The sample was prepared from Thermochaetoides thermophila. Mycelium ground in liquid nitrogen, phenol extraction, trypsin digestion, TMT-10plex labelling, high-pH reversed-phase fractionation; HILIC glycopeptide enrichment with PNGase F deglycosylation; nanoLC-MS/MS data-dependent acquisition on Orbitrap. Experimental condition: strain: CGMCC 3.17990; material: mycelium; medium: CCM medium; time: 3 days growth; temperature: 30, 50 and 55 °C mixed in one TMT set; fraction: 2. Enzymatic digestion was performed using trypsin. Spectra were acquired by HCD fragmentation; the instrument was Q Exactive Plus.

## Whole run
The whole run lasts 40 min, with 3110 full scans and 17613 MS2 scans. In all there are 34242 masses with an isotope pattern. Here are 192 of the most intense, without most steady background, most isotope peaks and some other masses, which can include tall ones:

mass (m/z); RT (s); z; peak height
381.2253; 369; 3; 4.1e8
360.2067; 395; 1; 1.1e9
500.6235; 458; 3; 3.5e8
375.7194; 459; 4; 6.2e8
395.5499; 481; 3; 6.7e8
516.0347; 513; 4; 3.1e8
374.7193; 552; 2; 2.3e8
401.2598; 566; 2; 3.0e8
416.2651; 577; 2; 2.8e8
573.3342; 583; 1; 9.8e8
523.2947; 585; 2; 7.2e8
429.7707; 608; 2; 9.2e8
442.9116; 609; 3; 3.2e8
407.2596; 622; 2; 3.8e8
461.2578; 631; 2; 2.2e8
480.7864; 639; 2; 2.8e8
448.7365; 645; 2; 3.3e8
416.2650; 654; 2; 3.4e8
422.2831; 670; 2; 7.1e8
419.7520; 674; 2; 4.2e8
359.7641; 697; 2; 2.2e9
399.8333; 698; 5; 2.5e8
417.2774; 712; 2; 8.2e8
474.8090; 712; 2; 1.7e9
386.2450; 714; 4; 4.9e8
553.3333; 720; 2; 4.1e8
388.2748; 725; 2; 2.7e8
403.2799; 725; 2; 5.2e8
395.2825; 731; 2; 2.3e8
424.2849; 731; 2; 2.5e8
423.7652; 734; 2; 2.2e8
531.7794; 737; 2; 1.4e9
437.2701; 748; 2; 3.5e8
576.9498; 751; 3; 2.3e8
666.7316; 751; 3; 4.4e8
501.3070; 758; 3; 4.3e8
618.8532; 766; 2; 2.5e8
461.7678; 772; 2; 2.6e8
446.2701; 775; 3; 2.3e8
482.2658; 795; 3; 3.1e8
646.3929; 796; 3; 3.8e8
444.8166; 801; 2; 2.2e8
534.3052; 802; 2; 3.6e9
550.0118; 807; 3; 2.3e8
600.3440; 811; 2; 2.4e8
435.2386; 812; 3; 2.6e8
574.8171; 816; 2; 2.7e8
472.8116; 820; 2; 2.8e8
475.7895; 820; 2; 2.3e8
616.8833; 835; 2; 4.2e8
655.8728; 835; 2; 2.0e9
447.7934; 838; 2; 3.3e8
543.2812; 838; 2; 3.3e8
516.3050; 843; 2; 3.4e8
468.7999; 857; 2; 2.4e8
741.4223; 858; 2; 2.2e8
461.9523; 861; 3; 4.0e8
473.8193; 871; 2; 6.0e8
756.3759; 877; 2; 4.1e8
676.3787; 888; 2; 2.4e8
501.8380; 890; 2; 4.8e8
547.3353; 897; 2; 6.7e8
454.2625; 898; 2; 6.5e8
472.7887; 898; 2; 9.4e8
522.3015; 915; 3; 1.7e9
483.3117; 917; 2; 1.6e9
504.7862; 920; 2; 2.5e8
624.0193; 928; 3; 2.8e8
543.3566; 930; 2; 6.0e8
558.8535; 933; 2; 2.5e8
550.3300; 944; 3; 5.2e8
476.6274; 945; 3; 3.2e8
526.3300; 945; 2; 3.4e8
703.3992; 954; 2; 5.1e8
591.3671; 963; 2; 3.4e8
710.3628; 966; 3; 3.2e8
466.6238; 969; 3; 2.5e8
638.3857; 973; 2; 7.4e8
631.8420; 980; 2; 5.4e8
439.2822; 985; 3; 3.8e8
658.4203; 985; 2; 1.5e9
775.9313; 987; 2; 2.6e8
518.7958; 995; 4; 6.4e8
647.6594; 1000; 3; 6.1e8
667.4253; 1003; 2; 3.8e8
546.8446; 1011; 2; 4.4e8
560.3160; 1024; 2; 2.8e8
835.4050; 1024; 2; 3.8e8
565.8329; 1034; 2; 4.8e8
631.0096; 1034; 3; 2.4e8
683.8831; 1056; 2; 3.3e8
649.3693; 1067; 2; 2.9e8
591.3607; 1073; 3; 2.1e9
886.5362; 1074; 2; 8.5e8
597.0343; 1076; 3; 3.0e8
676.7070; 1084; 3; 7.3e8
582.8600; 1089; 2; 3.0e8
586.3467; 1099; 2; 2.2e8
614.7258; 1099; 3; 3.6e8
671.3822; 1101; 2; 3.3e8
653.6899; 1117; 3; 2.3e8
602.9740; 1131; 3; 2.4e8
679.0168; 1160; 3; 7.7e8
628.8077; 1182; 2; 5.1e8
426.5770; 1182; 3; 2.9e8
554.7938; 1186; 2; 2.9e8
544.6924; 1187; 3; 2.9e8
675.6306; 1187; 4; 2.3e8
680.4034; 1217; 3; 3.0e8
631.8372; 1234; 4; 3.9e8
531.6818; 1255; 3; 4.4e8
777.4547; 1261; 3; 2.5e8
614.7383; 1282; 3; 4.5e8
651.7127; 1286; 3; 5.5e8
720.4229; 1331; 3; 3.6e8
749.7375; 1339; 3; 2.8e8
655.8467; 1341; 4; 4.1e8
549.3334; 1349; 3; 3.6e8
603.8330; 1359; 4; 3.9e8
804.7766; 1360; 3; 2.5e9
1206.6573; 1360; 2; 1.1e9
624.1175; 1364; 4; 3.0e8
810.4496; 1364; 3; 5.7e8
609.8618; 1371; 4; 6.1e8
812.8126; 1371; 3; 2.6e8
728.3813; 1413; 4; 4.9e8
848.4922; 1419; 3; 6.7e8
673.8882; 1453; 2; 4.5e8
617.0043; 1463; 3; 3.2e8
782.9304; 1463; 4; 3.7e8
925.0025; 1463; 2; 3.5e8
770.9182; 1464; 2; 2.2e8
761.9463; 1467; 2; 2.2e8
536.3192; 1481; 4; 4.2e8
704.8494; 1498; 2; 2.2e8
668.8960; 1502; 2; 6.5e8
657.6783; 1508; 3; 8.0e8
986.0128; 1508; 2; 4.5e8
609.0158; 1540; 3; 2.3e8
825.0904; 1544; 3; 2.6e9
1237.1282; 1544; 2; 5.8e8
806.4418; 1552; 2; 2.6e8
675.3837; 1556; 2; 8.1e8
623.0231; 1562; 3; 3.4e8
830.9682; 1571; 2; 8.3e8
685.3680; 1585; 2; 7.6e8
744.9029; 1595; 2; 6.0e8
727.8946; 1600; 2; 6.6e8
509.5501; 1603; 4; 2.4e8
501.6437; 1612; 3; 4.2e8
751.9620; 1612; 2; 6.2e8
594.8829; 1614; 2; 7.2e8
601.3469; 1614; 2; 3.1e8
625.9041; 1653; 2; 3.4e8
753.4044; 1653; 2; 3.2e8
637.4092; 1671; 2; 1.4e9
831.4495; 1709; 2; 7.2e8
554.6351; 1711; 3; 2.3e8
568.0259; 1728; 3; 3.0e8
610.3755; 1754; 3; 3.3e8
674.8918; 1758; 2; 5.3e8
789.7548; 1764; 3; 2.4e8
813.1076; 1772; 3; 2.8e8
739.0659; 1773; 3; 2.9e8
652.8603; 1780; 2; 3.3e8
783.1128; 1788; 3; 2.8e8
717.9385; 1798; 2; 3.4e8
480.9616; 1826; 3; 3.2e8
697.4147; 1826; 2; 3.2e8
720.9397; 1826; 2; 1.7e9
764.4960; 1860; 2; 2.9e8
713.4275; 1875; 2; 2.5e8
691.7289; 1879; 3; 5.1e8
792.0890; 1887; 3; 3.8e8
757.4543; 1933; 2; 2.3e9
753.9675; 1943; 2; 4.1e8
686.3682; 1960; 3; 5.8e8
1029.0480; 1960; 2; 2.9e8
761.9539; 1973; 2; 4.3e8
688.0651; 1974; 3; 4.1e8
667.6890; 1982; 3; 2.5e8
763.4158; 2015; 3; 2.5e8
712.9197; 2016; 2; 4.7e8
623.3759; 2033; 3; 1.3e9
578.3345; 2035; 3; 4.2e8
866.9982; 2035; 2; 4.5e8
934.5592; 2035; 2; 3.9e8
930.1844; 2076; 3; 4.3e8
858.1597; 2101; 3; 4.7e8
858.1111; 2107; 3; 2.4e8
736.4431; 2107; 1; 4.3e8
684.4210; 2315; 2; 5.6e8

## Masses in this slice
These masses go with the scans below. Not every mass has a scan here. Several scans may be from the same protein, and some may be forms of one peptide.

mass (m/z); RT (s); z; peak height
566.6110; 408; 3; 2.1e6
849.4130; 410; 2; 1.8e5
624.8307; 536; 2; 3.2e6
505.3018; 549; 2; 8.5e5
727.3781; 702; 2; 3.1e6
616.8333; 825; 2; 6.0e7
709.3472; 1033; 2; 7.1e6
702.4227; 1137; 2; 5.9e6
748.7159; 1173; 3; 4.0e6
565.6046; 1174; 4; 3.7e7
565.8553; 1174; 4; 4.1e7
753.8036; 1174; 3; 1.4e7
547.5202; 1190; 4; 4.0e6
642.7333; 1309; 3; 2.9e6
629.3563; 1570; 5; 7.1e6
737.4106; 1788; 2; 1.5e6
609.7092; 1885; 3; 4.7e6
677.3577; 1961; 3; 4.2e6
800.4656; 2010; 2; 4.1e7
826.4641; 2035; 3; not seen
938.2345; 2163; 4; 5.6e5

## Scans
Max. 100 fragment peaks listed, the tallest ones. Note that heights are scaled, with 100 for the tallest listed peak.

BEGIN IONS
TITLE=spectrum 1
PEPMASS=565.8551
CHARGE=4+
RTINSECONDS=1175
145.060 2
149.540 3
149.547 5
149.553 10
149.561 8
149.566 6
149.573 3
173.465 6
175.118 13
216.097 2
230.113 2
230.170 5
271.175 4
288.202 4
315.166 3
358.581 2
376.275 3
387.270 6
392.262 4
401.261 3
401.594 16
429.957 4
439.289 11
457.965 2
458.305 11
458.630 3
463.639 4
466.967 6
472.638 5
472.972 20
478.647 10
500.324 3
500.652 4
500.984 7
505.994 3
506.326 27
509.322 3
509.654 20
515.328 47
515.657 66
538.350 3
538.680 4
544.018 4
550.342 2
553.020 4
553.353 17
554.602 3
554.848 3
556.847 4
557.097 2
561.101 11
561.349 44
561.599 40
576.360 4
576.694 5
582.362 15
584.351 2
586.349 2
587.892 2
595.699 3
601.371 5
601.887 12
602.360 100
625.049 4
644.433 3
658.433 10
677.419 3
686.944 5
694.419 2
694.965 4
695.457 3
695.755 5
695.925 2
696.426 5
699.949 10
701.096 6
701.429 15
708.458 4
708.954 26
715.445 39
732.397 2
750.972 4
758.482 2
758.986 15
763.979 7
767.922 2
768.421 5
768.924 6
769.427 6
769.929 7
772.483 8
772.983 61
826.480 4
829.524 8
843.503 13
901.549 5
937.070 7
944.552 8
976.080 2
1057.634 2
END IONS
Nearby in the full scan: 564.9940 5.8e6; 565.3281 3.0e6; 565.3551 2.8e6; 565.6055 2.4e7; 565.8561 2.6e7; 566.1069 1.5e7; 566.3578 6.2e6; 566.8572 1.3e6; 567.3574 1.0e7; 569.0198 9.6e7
Peak labels: 175.12 (y1+ +R), 288.20 (y2+ +I), 387.27 (y3+ +V), 458.31 (y4+ +A), 515.33 (y5+ +G), 602.36 (y6+ +S), 715.45 (y7+ +I), 843.50 (y8+ +Q), 944.55 (y9+ +T), 1057.63 (y10+ +L), 358.58 (b3+++ +(tmt)-K(tmt)K(tmt)E), 601.89 (b4++ +E), 401.59 (b4+++), 658.43 (b5++ +L), 439.29 (b5+++), 708.95 (b6++ +T), 472.97 (b6+++), 772.98 (b7++ +Q), 515.66 (b7+++), 829.52 (b8++ +I), 553.35 (b8+++), 582.36 (b9+++ +S), 901.55 (b10++ +G), 601.37 (b10+++), 937.07 (b11++ +A), 625.05 (b11+++), 271.18 (y2-NH3+), 584.35 (y6-H2O+), 826.48 (y8-NH3+), 699.95 (b6-H2O++), 763.98 (b7-H2O++), 561.10 (prec-H2O++++), 561.35 (prec-NH3++++), 145.06 (int(SG)), 216.10 (int(SGA)), 230.11 (int(TQ)), 315.17 (int(SGAV)), 230.17 (whole tag), 561.60 (prec-NH3++++ 13C)
First choice: (tmt)-K(tmt)K(tmt)EELTQISGAVIR as its M+1 isotope
Reliability: 99%
Other possibilities: none

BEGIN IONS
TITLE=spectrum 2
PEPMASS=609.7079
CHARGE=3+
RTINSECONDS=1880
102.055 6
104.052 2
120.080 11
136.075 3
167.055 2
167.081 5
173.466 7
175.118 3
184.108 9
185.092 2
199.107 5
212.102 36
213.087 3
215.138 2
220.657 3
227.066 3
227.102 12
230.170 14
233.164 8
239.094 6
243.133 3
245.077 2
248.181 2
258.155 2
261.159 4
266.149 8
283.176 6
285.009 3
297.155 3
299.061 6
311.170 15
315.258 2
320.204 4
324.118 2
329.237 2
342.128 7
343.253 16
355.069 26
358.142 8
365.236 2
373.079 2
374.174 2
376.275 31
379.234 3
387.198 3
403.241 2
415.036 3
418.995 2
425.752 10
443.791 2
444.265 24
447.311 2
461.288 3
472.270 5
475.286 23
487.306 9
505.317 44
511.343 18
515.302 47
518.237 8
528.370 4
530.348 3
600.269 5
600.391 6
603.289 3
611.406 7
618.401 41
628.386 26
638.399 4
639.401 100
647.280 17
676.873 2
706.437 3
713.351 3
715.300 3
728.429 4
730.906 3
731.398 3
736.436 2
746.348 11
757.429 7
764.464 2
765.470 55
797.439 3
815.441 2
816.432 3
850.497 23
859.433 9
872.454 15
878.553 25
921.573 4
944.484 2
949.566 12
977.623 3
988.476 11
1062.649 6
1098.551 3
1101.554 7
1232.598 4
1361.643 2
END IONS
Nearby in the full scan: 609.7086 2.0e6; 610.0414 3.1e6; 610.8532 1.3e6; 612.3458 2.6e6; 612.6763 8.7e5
Peak labels: 376.28 (y1+ +K(tmt)), 505.32 (y2+ +E), 618.40 (y3+ +L), 765.47 (y4+ +F), 878.55 (y5+ +L), 977.62 (y6+ +V), 343.25 (b1+ +(tmt)-L), 511.34 (b3+ +PA), 639.40 (b4+ +Q), 850.50 (b6+ +PN), 949.57 (b7+ +V), 1062.65 (b8+ +L), 487.31 (y2-H2O+), 600.39 (y3-H2O+), 315.26 (a1+), 611.41 (a4+), 921.57 (a7+), 184.11 (int(PN-CO)), 212.10 (int(PN)), 215.14 (int(LE-CO)), 233.16 (int(LF-CO)), 243.13 (int(LE)), 261.16 (int(LF)), 297.16 (int(PAQ)), 311.17 (int(PNV)), 102.06 (imm(E)), 120.08 (imm(F)), 230.17 (whole tag)
First choice: (tmt)-LPAQPNVLFLEK(tmt)
Reliability: 99%
Other possibilities: none

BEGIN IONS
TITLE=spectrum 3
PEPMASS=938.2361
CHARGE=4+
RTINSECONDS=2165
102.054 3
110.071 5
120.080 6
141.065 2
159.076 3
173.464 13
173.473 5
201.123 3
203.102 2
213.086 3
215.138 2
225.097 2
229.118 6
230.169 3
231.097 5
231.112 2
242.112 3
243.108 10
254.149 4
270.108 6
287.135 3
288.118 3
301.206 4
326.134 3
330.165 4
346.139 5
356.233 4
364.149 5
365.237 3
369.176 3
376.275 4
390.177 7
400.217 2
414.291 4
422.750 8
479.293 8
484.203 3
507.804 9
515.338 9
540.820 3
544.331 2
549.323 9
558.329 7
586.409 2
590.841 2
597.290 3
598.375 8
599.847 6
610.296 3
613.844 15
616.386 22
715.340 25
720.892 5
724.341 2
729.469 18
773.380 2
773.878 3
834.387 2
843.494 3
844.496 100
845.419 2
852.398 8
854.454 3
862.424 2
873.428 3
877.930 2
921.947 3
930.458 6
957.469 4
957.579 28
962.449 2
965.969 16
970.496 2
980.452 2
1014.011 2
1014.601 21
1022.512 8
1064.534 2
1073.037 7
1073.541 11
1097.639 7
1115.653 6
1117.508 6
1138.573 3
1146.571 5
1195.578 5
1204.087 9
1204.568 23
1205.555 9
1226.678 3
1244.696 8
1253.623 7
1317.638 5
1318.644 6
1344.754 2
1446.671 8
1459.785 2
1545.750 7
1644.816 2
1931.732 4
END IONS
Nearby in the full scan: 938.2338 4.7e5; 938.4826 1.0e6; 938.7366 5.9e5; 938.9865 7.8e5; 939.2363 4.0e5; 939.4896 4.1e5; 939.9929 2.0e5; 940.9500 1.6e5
Peak labels: 243.11 (y2+ +HS), 390.18 (y3+ +F), 715.34 (y6+ +PEV), 852.40 (y7+ +H), 980.45 (y8+ +Q), 1117.51 (y9+ +H), 1317.64 (y11+ +IS), 1446.67 (y12+ +E), 1545.75 (y13+ +V), 773.38 (y13++), 1644.82 (y14+ +V), 873.43 (y15++ +T), 930.46 (y16++ +N), 965.97 (y17++ +A), 1022.51 (y18++ +L), 1073.04 (y19++ +T), 1146.57 (y20++ +F), 1204.09 (y21++ +D), 1253.62 (y22++ +V), 301.21 (b1+ +(tmt)-A), 414.29 (b2+ +L), 515.34 (b3+ +T), 616.39 (b4+ +T), 729.47 (b5+ +L), 844.50 (b6+ +D), 957.58 (b7+ +L), 1014.60 (b8+ +G), 1115.65 (b9+ +T), 1244.70 (b10+ +E), 225.10 (y2-H2O+), 834.39 (y7-H2O+), 962.45 (y8-H2O+), 921.95 (y16-NH3++), 957.47 (y17-NH3++), 1014.01 (y18-NH3++), 1064.53 (y19-NH3++), 1195.58 (y21-NH3++), 598.38 (b4-H2O+), 1097.64 (b9-H2O+), 1226.68 (b10-H2O+), 141.07 (int(GT-H2O)), 159.08 (int(GT)), 201.12 (int(TV)), 203.10 (int(TT)), 213.09 (int(TE-H2O)), 215.14 (int(LT)), 229.12 (int(LD)), 231.10 (int(TE)), 270.11 (int(GTE-H2O)), 287.14 (int(ANT)), 288.12 (int(GTE)), 330.17 (int(TLD)), 346.14 (int(DFT-H2O)), 364.15 (int(DFT)), 400.22 (int(TLAN)), 610.30 (int(PEVFH)), 102.05 (imm(E)), 110.07 (imm(H)), 120.08 (imm(F)), 230.17 (whole tag), 773.88 (y13++ 13C), 1073.54 (y19++ 13C), 1318.64 (y11+ 13C)
First choice: (tmt)-ALTTLDLGTEVDFTLANTVVEISHQHPEVFHS
Reliability: 99%
Other possibilities: none

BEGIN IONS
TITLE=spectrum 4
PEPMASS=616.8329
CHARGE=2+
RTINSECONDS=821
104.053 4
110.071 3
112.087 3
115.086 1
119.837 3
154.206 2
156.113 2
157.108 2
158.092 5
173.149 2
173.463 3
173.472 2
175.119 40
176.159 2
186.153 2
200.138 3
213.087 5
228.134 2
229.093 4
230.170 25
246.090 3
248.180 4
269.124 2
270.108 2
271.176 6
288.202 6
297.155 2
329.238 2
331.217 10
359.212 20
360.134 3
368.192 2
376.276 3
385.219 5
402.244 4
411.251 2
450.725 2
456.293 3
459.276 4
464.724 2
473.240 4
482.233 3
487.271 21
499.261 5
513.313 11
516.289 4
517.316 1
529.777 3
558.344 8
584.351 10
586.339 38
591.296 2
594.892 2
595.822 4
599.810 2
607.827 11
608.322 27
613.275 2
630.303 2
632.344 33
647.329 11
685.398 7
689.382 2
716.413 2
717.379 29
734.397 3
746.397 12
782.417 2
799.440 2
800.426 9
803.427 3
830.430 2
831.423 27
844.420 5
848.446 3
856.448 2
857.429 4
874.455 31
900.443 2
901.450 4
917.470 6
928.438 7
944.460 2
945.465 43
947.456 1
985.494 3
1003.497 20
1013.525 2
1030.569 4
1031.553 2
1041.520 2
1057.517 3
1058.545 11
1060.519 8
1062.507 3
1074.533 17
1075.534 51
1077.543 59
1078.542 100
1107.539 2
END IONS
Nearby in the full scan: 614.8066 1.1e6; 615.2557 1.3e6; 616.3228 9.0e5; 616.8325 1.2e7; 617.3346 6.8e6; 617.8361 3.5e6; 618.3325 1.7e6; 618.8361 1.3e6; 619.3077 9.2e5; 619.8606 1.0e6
Peak labels: 175.12 (y1+ +R), 288.20 (y2+ +I), 402.24 (y3+ +N), 516.29 (y4+ +N), 647.33 (y5+ +M), 746.40 (y6+ +V), 874.46 (y7+ +Q), 359.21 (b1+ +(tmt)-E), 487.27 (b2+ +Q), 586.34 (b3+ +V), 717.38 (b4+ +M), 831.42 (b5+ +N), 945.47 (b6+ +N), 1058.55 (b7+ +I), 157.11 (y1-H2O+), 158.09 (y1-NH3+), 271.18 (y2-NH3+), 385.22 (y3-NH3+), 499.26 (y4-NH3+), 630.30 (y5-NH3+), 857.43 (y7-NH3+), 928.44 (b6-NH3+), 1041.52 (b7-NH3+), 331.22 (a1+), 459.28 (a2+), 558.34 (a3+), 689.38 (a4+), 803.43 (a5+), 917.47 (a6+), 607.83 (prec-H2O++), 608.32 (prec-NH3++), 200.14 (int(QV-CO)), 228.13 (int(QV)), 229.09 (int(NN)), 246.09 (int(MN)), 360.13 (int(MNN)), 104.05 (imm(M)), 112.09 (imm(R-NH3)), 230.17 (whole tag)
First choice: (tmt)-EQVMNNIR
Reliability: 99%
Other possibilities: none

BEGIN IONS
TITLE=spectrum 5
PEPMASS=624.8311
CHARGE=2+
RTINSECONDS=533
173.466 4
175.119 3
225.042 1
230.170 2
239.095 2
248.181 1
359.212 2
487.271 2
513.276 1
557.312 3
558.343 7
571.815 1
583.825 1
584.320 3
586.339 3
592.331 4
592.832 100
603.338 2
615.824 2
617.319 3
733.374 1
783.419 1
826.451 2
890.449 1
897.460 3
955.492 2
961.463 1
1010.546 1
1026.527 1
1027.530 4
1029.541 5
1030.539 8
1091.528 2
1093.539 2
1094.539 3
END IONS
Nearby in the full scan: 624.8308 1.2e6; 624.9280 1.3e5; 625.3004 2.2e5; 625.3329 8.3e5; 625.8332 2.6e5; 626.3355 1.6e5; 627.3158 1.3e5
Against scan 4, the neutral mass is about 16.00 Da heavier. Shared peaks include that scan's b1+, b2+, b3+ and y1+. Moved by the same mass: scan 4's b4+ to 733.37, b6+ to 961.46, y7+ to 890.45.
Peak labels: 175.12 (y1+ +R), 890.45 (y7+), 359.21 (b1+ +(tmt)-E), 487.27 (b2+ +Q), 586.34 (b3+ +V), 733.37 (b4+ +M(ox)), 961.46 (b6+ +NN), 826.45 (y7-CH4SO+), 783.42 (b5-CH4SO+), 897.46 (b6-CH4SO+), 1010.55 (b7-CH4SO+), 558.34 (a3+), 592.83 (prec-CH4SO++), 615.82 (prec-H2O++), 230.17 (whole tag)
First choice: (tmt)-EQVM(ox)NNIR
Reliability: 90%
Other possibilities: none

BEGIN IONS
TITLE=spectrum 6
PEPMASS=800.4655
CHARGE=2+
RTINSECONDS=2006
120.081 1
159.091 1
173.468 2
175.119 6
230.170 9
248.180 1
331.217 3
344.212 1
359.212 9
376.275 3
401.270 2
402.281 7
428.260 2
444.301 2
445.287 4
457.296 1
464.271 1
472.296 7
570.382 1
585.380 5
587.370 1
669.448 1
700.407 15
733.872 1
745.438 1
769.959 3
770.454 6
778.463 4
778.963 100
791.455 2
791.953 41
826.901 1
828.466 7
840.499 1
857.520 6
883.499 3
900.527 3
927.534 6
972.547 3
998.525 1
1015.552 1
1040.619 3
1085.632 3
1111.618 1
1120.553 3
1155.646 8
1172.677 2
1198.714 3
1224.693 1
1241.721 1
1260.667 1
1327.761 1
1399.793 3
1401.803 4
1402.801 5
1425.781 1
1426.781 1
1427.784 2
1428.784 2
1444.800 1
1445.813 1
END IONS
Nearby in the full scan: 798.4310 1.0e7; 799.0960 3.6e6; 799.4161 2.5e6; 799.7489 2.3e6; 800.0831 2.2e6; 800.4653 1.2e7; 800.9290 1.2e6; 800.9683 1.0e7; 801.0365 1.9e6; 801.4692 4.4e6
Peak labels: 175.12 (y1+ +R), 444.30 (y3+ +RL), 900.53 (y7+), 1085.63 (y9+ +NA), 1241.72 (y10+ +R), 359.21 (b1+ +(tmt)-E), 700.41 (b4+ +RNA), 828.47 (b5+ +Q), 883.50 (y7-NH3+), 1224.69 (y10-NH3+), 331.22 (a1+), 791.46 (prec-H2O++), 791.95 (prec-NH3++), 230.17 (whole tag)
First choice: (tmt)-ERNAQQLSRLR
Reliability: 60%
Other possibilities: none

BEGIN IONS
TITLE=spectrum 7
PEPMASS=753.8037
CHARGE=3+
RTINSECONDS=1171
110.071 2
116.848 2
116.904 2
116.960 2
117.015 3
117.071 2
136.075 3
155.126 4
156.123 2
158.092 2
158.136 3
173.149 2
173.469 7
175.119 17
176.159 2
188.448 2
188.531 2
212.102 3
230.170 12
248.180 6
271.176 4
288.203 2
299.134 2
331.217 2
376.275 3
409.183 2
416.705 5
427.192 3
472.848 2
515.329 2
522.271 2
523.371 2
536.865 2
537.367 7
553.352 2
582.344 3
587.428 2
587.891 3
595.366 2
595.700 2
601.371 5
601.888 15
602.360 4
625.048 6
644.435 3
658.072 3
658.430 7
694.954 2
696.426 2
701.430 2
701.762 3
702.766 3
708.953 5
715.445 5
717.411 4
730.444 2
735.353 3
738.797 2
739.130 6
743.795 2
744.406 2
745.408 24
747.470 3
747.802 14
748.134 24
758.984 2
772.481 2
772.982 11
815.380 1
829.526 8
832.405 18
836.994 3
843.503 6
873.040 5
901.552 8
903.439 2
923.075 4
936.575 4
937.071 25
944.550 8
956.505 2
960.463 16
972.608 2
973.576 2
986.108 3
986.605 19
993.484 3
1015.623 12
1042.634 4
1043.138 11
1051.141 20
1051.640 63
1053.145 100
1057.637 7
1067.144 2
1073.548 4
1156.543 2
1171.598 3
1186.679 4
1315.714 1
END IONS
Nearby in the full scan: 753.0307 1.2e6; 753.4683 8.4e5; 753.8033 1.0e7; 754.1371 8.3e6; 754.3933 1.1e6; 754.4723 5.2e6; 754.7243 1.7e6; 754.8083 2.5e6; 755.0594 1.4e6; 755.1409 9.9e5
Peak labels: 175.12 (y1+ +R), 288.20 (y2+ +I), 515.33 (y5+ +GAV), 602.36 (y6+ +S), 715.45 (y7+ +I), 843.50 (y8+ +Q), 944.55 (y9+ +T), 1057.64 (y10+ +L), 1186.68 (y11+ +E), 1315.71 (y12+ +E), 836.99 (y13++ +K(tmt)), 587.43 (b1+ +(tmt)-K(tmt)), 472.85 (b2++ +K(tmt)), 537.37 (b3++ +E), 601.89 (b4++ +E), 658.43 (b5++ +L), 708.95 (b6++ +T), 772.98 (b7++ +Q), 829.53 (b8++ +I), 873.04 (b9++ +S), 901.55 (b10++ +G), 937.07 (b11++ +A), 986.61 (b12++ +V), 1043.14 (b13++ +I), 158.09 (y1-NH3+), 271.18 (y2-NH3+), 747.80 (prec-H2O+++), 748.13 (prec-NH3+++), 230.17 (whole tag)
First choice: (tmt)-K(tmt)K(tmt)EELTQISGAVIR
Reliability: 99%
Other possibilities: none

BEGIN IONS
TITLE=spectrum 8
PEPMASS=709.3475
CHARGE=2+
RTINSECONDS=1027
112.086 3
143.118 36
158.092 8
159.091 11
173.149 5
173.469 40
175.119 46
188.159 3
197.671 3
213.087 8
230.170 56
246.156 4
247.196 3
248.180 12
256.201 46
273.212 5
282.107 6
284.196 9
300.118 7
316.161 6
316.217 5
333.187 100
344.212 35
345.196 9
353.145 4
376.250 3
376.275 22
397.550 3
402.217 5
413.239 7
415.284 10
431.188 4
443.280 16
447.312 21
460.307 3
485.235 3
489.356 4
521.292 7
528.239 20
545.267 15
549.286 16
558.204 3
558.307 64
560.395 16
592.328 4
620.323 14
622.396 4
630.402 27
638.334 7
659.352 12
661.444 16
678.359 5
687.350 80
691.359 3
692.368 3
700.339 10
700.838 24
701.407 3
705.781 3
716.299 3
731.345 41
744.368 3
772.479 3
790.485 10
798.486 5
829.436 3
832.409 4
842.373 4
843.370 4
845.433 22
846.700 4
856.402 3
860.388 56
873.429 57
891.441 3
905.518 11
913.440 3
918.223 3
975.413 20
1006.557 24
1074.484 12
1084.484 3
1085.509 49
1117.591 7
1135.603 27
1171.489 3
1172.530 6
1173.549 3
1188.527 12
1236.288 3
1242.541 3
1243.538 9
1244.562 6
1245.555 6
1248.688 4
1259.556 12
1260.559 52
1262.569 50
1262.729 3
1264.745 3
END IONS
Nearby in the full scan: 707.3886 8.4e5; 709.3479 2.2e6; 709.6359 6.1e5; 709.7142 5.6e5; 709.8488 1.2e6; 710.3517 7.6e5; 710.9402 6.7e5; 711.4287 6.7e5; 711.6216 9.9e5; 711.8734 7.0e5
Peak labels: 175.12 (y1+ +R), 246.16 (y2+ +A), 333.19 (y3+ +S), 545.27 (y5+ +PD), 731.35 (y6+ +W), 860.39 (y7+ +E), 975.41 (y8+ +D), 1074.48 (y9+ +V), 344.21 (b1+ +(tmt)-N), 443.28 (b2+ +V), 558.31 (b3+ +D), 687.35 (b4+ +E), 873.43 (b5+ +W), 1085.51 (b7+ +PD), 1172.53 (b8+ +S), 158.09 (y1-NH3+), 316.16 (y3-NH3+), 431.19 (y4-NH3+), 528.24 (y5-NH3+), 842.37 (y7-H2O+), 856.40 (b5-NH3+), 316.22 (a1+), 415.28 (a2+), 659.35 (a4+), 845.43 (a5+), 700.34 (prec-H2O++), 700.84 (prec-NH3++), 213.09 (int(PD)), 282.11 (int(PDS-H2O)), 300.12 (int(PDS)), 112.09 (imm(R-NH3)), 159.09 (imm(W)), 230.17 (whole tag)
First choice: (tmt)-NVDEWPDSAR
Reliability: 99%
Other possibilities: none

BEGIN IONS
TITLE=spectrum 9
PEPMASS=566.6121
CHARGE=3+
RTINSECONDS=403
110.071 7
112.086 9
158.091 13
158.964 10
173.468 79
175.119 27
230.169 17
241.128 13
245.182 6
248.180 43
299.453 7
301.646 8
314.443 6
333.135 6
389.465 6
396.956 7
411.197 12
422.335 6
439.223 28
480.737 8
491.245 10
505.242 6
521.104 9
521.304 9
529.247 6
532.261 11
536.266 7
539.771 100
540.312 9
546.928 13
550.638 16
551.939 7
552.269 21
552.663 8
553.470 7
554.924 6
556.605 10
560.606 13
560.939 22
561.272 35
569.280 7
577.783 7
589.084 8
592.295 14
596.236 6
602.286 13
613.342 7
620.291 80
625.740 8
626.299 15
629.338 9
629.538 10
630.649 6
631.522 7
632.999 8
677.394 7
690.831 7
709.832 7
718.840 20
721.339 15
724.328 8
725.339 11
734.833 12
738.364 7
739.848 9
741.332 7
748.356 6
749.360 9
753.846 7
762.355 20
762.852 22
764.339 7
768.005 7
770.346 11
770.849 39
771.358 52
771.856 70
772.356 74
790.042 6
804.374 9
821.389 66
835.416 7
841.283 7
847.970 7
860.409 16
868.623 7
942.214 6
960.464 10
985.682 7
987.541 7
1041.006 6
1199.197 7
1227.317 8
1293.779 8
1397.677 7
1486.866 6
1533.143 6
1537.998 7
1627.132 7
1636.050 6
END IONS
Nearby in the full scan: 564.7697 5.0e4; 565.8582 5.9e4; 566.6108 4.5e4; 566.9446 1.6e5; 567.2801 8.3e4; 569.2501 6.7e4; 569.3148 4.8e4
Peak labels: 175.12 (y1+ +R), 561.27 (y5+), 724.33 (y6+ +Y), 821.39 (y7+ +P), 411.20 (y7++), 539.77 (y9++ +TR), 491.25 (b2+ +(tmt)-C(cam)T), 620.29 (b3+ +E), 721.34 (b4+ +T), 439.22 (b5++ +R), 569.28 (b7++ +PY), 626.30 (b8++ +N), 718.84 (b10++ +QG), 762.36 (b11++ +S), 158.09 (y1-NH3+), 960.46 (y8-NH3+), 480.74 (y8-NH3++), 602.29 (b3-H2O+), 860.41 (b5-NH3+), 709.83 (b10-H2O++), 753.85 (b11-NH3++), 592.30 (a3+), 560.61 (prec-H2O+++), 560.94 (prec-NH3+++), 112.09 (imm(R-NH3)), 230.17 (whole tag), 762.85 (b11++ 13C)
First choice: (tmt)-C(cam)TETRPYNQGSR
Reliability: 99%
Other possibilities: none

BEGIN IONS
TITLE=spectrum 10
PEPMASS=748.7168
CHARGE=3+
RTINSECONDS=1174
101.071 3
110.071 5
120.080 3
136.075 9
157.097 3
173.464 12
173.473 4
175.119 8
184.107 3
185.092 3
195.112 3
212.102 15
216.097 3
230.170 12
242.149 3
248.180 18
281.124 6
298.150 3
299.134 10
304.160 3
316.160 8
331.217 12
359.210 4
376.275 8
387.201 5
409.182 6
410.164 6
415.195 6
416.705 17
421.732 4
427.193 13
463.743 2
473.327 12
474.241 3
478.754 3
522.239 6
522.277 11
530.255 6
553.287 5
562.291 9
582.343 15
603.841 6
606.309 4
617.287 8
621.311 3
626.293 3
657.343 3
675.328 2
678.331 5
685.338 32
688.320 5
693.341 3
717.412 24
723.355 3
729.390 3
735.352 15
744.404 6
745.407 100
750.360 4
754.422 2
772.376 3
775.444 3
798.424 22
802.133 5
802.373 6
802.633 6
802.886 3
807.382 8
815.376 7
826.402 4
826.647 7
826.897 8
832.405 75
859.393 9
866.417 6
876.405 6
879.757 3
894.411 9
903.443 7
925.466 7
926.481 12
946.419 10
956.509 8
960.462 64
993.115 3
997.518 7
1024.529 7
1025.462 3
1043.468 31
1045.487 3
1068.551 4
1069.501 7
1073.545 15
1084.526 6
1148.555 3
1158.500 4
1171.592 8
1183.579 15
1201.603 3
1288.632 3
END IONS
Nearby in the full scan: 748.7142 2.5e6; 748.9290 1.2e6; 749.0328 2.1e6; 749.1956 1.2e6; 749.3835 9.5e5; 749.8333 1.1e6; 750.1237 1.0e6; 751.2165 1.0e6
Peak labels: 175.12 (y1+ +R), 474.24 (y4+ +GQN), 621.31 (y5+ +F), 678.33 (y6+ +G), 735.35 (y7+ +G), 832.41 (y8+ +P), 416.71 (y8++), 903.44 (y9+ +A), 960.46 (y10+ +G), 1073.55 (y11+ +I), 1201.60 (y12+ +Q), 1288.63 (y13+ +S), 331.22 (b1+ +(tmt)-T), 582.34 (b4+ +PPG), 745.41 (b5+ +Y), 956.51 (b7+ +PN), 1171.59 (b9+ +SQ), 815.38 (y8-NH3+), 717.41 (a5+), 184.11 (int(PN-CO)), 195.11 (int(PP)), 212.10 (int(PN)), 216.10 (int(SQ)), 242.15 (int(QI)), 281.12 (int(PNS-H2O)), 299.13 (int(PNS)), 415.20 (int(PPGY)), 427.19 (int(PNSQ)), 626.29 (int(PPGYPN)), 101.07 (imm(Q)), 120.08 (imm(F)), 136.08 (imm(Y)), 230.17 (whole tag)
First choice: (tmt)-TPPGYPNSQIGAPGGFGQNR
Reliability: 99%
Other possibilities: none

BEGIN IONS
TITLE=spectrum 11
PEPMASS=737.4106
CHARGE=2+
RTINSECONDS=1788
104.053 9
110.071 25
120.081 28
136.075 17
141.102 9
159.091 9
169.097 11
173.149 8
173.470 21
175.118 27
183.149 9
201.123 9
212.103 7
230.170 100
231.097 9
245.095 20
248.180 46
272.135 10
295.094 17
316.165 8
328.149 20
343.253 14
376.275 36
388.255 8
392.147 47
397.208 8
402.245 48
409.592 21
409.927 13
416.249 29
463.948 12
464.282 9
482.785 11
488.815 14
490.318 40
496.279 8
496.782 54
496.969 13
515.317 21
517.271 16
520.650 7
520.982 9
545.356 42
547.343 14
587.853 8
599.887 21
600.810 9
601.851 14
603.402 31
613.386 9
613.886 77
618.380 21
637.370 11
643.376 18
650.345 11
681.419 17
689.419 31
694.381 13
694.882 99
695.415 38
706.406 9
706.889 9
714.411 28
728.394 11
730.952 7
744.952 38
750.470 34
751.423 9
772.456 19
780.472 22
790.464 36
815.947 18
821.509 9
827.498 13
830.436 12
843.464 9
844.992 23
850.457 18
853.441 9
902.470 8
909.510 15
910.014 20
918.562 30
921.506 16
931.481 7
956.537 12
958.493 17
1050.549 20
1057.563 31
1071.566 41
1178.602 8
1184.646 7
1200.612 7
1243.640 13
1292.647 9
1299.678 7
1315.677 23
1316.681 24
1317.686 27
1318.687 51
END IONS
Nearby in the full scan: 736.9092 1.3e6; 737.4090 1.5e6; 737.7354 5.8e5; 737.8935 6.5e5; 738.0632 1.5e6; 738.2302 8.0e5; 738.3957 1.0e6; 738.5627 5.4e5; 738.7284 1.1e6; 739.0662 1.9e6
Peak labels: 175.12 (y1+ +R), 402.25 (y3+ +IN), 517.27 (y4+ +D), 830.44 (y7+ +AIE), 958.49 (y8+ +Q), 1057.56 (y9+ +V), 416.25 (b1+ +(tmt)-W), 515.32 (b2+ +V), 643.38 (b3+ +Q), 714.41 (b4+ +A), 827.50 (b5+ +I), 956.54 (b6+ +E), 1071.57 (b7+ +D), 1184.65 (b8+ +I), 272.14 (y2-NH3+), 388.26 (a1+), 728.39 (prec-NH3++), 159.09 (imm(W)), 230.17 (whole tag)
First choice: (tmt)-WVQAIEDINR as its M+1 isotope
Reliability: 99%
Other possibilities: none

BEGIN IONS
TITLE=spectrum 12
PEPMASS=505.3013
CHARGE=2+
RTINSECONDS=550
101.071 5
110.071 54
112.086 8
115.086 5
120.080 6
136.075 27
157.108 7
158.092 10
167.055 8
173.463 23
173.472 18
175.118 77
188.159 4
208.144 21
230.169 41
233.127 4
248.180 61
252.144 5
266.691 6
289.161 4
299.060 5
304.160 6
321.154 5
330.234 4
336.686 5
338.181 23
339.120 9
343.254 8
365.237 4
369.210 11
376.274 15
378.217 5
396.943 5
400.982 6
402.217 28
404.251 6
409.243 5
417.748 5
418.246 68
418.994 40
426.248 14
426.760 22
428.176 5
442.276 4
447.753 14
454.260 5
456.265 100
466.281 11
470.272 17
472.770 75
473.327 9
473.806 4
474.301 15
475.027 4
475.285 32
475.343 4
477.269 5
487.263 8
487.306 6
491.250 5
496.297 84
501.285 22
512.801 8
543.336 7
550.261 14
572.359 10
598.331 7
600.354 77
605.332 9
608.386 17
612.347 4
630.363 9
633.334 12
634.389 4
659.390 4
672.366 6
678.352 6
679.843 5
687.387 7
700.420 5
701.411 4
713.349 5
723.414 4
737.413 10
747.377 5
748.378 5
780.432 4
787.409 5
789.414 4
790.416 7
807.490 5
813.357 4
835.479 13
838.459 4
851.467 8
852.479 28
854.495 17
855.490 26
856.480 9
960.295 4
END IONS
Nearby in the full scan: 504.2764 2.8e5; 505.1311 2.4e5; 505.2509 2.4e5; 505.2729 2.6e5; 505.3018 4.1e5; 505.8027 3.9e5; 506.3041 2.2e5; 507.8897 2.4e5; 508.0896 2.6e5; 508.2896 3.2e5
Peak labels: none
First choice: no peptide assigned

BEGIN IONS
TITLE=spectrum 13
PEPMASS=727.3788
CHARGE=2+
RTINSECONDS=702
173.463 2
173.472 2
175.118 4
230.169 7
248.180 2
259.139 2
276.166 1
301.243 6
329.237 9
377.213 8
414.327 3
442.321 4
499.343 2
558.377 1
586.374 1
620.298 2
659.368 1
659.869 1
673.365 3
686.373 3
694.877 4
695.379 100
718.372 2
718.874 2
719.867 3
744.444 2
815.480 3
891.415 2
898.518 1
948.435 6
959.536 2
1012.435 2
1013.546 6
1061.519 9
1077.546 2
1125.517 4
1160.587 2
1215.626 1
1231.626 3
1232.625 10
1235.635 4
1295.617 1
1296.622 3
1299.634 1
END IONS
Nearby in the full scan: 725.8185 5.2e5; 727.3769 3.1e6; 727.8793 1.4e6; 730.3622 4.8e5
Peak labels: 175.12 (y1+ +R), 276.17 (y2+ +T), 377.21 (y3+ +T), 1012.44 (y10+), 1125.52 (y11+ +I), 329.24 (b1+ +(tmt)-V), 442.32 (b2+ +I), 499.34 (b3+ +G), 586.37 (b4+ +S), 744.44 (b6+ +GT), 815.48 (b7+ +A), 1077.55 (b9+ +M(ox)D), 259.14 (y2-NH3+), 891.42 (y9-CH4SO+), 948.44 (y10-CH4SO+), 1061.52 (y11-CH4SO+), 898.52 (b8-CH4SO+), 1013.55 (b9-CH4SO+), 1160.59 (b10-H2O+), 301.24 (a1+), 414.33 (a2+), 558.38 (a4+), 695.38 (prec-CH4SO++), 718.37 (prec-H2O++), 230.17 (whole tag), 718.87 (prec-H2O++ 13C)
First choice: (tmt)-VIGSGTAM(ox)DTTR
Reliability: 99%
Other possibilities: none

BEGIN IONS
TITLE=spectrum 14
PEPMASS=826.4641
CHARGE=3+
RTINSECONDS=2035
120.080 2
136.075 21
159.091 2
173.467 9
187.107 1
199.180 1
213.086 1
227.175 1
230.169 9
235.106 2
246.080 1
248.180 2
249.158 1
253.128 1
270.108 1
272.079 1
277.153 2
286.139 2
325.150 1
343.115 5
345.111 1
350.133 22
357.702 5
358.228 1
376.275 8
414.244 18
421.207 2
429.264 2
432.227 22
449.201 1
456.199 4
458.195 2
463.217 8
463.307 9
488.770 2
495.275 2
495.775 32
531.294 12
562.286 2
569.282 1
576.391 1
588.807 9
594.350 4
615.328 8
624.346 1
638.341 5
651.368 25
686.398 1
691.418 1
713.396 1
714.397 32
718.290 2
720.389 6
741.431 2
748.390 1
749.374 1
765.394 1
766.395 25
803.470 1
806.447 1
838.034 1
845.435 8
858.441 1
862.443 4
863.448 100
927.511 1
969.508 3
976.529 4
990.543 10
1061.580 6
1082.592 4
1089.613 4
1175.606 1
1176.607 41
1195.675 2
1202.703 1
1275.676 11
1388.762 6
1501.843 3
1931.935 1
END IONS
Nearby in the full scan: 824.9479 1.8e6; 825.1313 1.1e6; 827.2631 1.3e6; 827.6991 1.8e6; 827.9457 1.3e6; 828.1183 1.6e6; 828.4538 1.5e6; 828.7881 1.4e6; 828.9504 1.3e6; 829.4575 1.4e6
Peak labels: 376.28 (y1+ +K(tmt)), 463.31 (y2+ +S), 594.35 (y3+ +M), 651.37 (y4+ +G), 766.40 (y5+ +N(deam)), 863.45 (y6+ +P), 432.23 (y6++), 976.53 (y7+ +L), 488.77 (y7++), 1089.61 (y8+ +L), 1202.70 (y9+ +L), 358.23 (b1+ +(tmt)-Q), 429.26 (b2+ +A), 615.33 (b4+ +GE), 714.40 (b5+ +V), 990.54 (b7+ +LY), 1061.58 (b8+ +A), 1176.61 (b9+ +D), 1275.68 (b10+ +V), 1388.76 (b11+ +L), 1501.84 (b12+ +L), 748.39 (y5-H2O+), 749.37 (y5-NH3+), 845.44 (y6-H2O+), 686.40 (a5+), 199.18 (int(LL-CO)), 213.09 (int(PN(deam))), 227.18 (int(LL)), 235.11 (int(YA)), 249.16 (int(LY-CO)), 270.11 (int(PN(deam)G)), 277.15 (int(LY)), 286.14 (int(GEV)), 350.13 (int(YAD)), 449.20 (int(YADV)), 463.22 (int(LYAD)), 136.08 (imm(Y)), 230.17 (whole tag)
First choice: (tmt)-QAGEVLYADVLLLPN(deam)GMSK(tmt)
Reliability: 99%
Other possibilities: none

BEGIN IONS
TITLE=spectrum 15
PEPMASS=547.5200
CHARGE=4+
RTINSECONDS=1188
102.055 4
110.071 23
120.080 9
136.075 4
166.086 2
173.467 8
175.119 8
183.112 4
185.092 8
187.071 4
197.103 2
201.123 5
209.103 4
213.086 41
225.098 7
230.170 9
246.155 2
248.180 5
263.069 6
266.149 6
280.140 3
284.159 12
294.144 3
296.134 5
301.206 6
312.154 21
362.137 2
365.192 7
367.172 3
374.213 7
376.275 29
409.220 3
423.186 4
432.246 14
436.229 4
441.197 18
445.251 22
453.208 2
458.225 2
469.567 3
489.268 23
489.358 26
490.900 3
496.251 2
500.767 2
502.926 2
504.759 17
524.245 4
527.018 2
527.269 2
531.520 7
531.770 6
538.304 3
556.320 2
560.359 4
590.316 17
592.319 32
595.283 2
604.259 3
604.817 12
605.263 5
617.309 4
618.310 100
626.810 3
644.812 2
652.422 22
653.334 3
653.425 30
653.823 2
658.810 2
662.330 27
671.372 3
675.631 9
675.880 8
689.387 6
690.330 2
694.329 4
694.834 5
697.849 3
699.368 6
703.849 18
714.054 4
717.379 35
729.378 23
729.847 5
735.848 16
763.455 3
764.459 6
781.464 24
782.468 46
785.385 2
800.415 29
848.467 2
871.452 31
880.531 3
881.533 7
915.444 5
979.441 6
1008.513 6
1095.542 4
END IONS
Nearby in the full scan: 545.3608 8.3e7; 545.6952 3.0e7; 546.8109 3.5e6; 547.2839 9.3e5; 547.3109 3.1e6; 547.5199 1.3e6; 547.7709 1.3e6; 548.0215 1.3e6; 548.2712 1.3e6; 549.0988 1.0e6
Peak labels: 175.12 (y1+ +R), 246.16 (y2+ +A), 374.21 (y3+ +Q), 445.25 (y4+ +A), 592.32 (y5+ +F), 729.38 (y6+ +H), 365.19 (y6++), 800.42 (y7+ +A), 871.45 (y8+ +A), 436.23 (y8++), 1008.51 (y9+ +H), 504.76 (y9++), 1095.54 (y10+ +S), 604.82 (y11++ +L), 662.33 (y12++ +D), 735.85 (y13++ +M(ox)), 490.90 (y13+++), 785.39 (y14++ +V), 301.21 (b1+ +(tmt)-A), 432.25 (b2+ +M), 489.27 (b3+ +G), 618.31 (b4+ +E), 717.38 (b5+ +V), 979.44 (b7+ +M(ox)D), 658.81 (b10++ +LSH), 694.33 (b11++ +A), 729.85 (b12++ +A), 653.82 (y12-NH3++), 703.85 (y13-CH4SO++), 699.37 (b5-H2O+), 915.44 (b7-CH4SO+), 590.32 (a4+), 689.39 (a5+), 531.52 (prec-CH4SO++++), 183.11 (int(LS-H2O)), 187.07 (int(GE)), 197.10 (int(SH-CO)), 201.12 (int(LS)), 209.10 (int(HA)), 225.10 (int(SH)), 263.07 (int(M(ox)D)), 280.14 (int(HAA)), 296.13 (int(SHA)), 362.14 (int(VM(ox)D)), 367.17 (int(SHAA)), 409.22 (int(LSHA)), 453.21 (int(DLSH)), 102.06 (imm(E)), 110.07 (imm(H)), 120.08 (imm(F)), 230.17 (whole tag), 531.77 (prec-CH4SO++++ 13C), 694.83 (b11++ 13C)
First choice: (tmt)-AMGEVM(ox)DLSHAAHFAQAR
Reliability: 99%
Other possibilities: none

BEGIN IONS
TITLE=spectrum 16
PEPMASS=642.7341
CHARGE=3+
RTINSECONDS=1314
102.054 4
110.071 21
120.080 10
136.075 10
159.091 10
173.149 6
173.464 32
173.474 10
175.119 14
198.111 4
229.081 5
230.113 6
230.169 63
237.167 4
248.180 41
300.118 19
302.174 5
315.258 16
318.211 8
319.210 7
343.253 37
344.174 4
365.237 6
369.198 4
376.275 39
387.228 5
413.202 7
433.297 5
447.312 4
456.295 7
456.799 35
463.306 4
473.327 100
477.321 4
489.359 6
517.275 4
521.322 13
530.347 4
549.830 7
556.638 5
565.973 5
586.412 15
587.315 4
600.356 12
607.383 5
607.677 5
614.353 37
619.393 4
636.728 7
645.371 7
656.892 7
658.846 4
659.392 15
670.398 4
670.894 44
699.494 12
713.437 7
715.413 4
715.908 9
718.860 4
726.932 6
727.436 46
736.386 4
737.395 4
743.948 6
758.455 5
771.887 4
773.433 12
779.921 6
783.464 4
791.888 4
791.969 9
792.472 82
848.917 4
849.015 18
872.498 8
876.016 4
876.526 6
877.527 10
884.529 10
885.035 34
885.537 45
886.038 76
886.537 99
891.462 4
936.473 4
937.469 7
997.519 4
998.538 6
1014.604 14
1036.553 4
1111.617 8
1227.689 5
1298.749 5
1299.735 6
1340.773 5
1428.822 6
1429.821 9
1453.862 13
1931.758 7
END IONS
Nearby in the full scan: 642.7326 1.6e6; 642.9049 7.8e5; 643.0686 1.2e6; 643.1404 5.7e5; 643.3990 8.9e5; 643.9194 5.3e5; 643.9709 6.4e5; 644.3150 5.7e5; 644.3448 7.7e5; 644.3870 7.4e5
Peak labels: 376.28 (y1+ +K(tmt)), 473.33 (y2+ +P), 237.17 (y2++), 586.41 (y3+ +L), 699.49 (y4+ +L), 1014.60 (y7+ +EGE), 743.95 (y9++ +K(tmt)D), 792.47 (y10++ +P), 343.25 (b1+ +(tmt)-L), 456.80 (b4++ +PK(tmt)D), 521.32 (b5++ +E), 549.83 (b6++ +G), 1227.69 (b7+ +E), 614.35 (b7++), 1340.77 (b8+ +L), 670.89 (b8++), 1453.86 (b9+ +L), 727.44 (b9++), 1111.62 (y8-H2O+), 783.46 (y10-H2O++), 315.26 (a1+), 636.73 (prec-H2O+++), 102.05 (imm(E)), 230.17 (whole tag)
First choice: (tmt)-LPK(tmt)DEGELLPK(tmt)
Reliability: 99%
Other possibilities: none

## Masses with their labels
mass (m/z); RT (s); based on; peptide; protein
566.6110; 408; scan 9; (tmt)-C(cam)TETRPYNQGSR; MRI1
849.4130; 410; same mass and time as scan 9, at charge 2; (tmt)-C(cam)TETRPYNQGSR; MRI1
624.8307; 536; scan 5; (tmt)-EQVM(ox)NNIR; RRM domain-containing protein (G0SB16)
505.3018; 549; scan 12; unassigned; -
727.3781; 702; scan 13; (tmt)-VIGSGTAM(ox)DTTR; L-lactate dehydrogenase (G0SC13)
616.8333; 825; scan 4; (tmt)-EQVMNNIR; RRM domain-containing protein (G0SB16)
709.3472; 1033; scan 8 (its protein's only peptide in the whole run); (tmt)-NVDEWPDSAR; DUF1776-domain-containing protein (G0SD76) (rests on one peptide)
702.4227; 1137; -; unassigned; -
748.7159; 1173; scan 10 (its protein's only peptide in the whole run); (tmt)-TPPGYPNSQIGAPGGFGQNR; t-SNARE coiled-coil homology domain-containing protein (G0SF67) (rests on one peptide)
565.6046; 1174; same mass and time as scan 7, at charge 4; (tmt)-K(tmt)K(tmt)EELTQISGAVIR; MRI1
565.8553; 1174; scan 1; (tmt)-K(tmt)K(tmt)EELTQISGAVIR as its M+1 isotope; MRI1
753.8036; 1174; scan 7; (tmt)-K(tmt)K(tmt)EELTQISGAVIR; MRI1
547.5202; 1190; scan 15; (tmt)-AMGEVM(ox)DLSHAAHFAQAR; L-lactate dehydrogenase (G0SC13)
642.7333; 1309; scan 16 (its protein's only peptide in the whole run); (tmt)-LPK(tmt)DEGELLPK(tmt); NMD3 (rests on one peptide)
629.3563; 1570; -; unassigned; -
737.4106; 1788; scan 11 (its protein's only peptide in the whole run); (tmt)-WVQAIEDINR as its M+1 isotope; Uncharacterized protein (G0S9J7) (rests on one peptide)
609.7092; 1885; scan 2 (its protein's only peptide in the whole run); (tmt)-LPAQPNVLFLEK(tmt); L-ornithine N(5)-monooxygenase [NAD(P)H] (G0S8B7) (rests on one peptide)
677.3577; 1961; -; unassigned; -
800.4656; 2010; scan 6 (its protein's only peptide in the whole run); (tmt)-ERNAQQLSRLR (uncertain); Uncharacterized protein (G0S806), if the peptide is right (rests on one peptide)
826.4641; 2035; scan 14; (tmt)-QAGEVLYADVLLLPN(deam)GMSK(tmt); RRM domain-containing protein (G0SB16)
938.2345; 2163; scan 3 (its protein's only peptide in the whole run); (tmt)-ALTTLDLGTEVDFTLANTVVEISHQHPEVFHS; Single-stranded DNA binding protein 12k chain-like protein (G0S7U6) (rests on one peptide)

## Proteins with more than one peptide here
- Scans 1, 7 and 9: 2 peptides of Methylthioribose-1-phosphate isomerase (MRI1, G0RXR7, Chaetomium thermophilum). These scans cover residues 198-209 and 304-317 of its 382 residues.
- Scans 4, 5 and 14: 2 peptides of RRM domain-containing protein (CTHT_0048550, G0SB16, Chaetomium thermophilum). These scans cover residues 231-238 and 267-285 of its 614 residues.
- Scans 13 and 15: 2 peptides of L-lactate dehydrogenase (CTHT_0055530, G0SC13, Chaetomium thermophilum). These scans cover residues 48-65 and 146-157 of its 316 residues.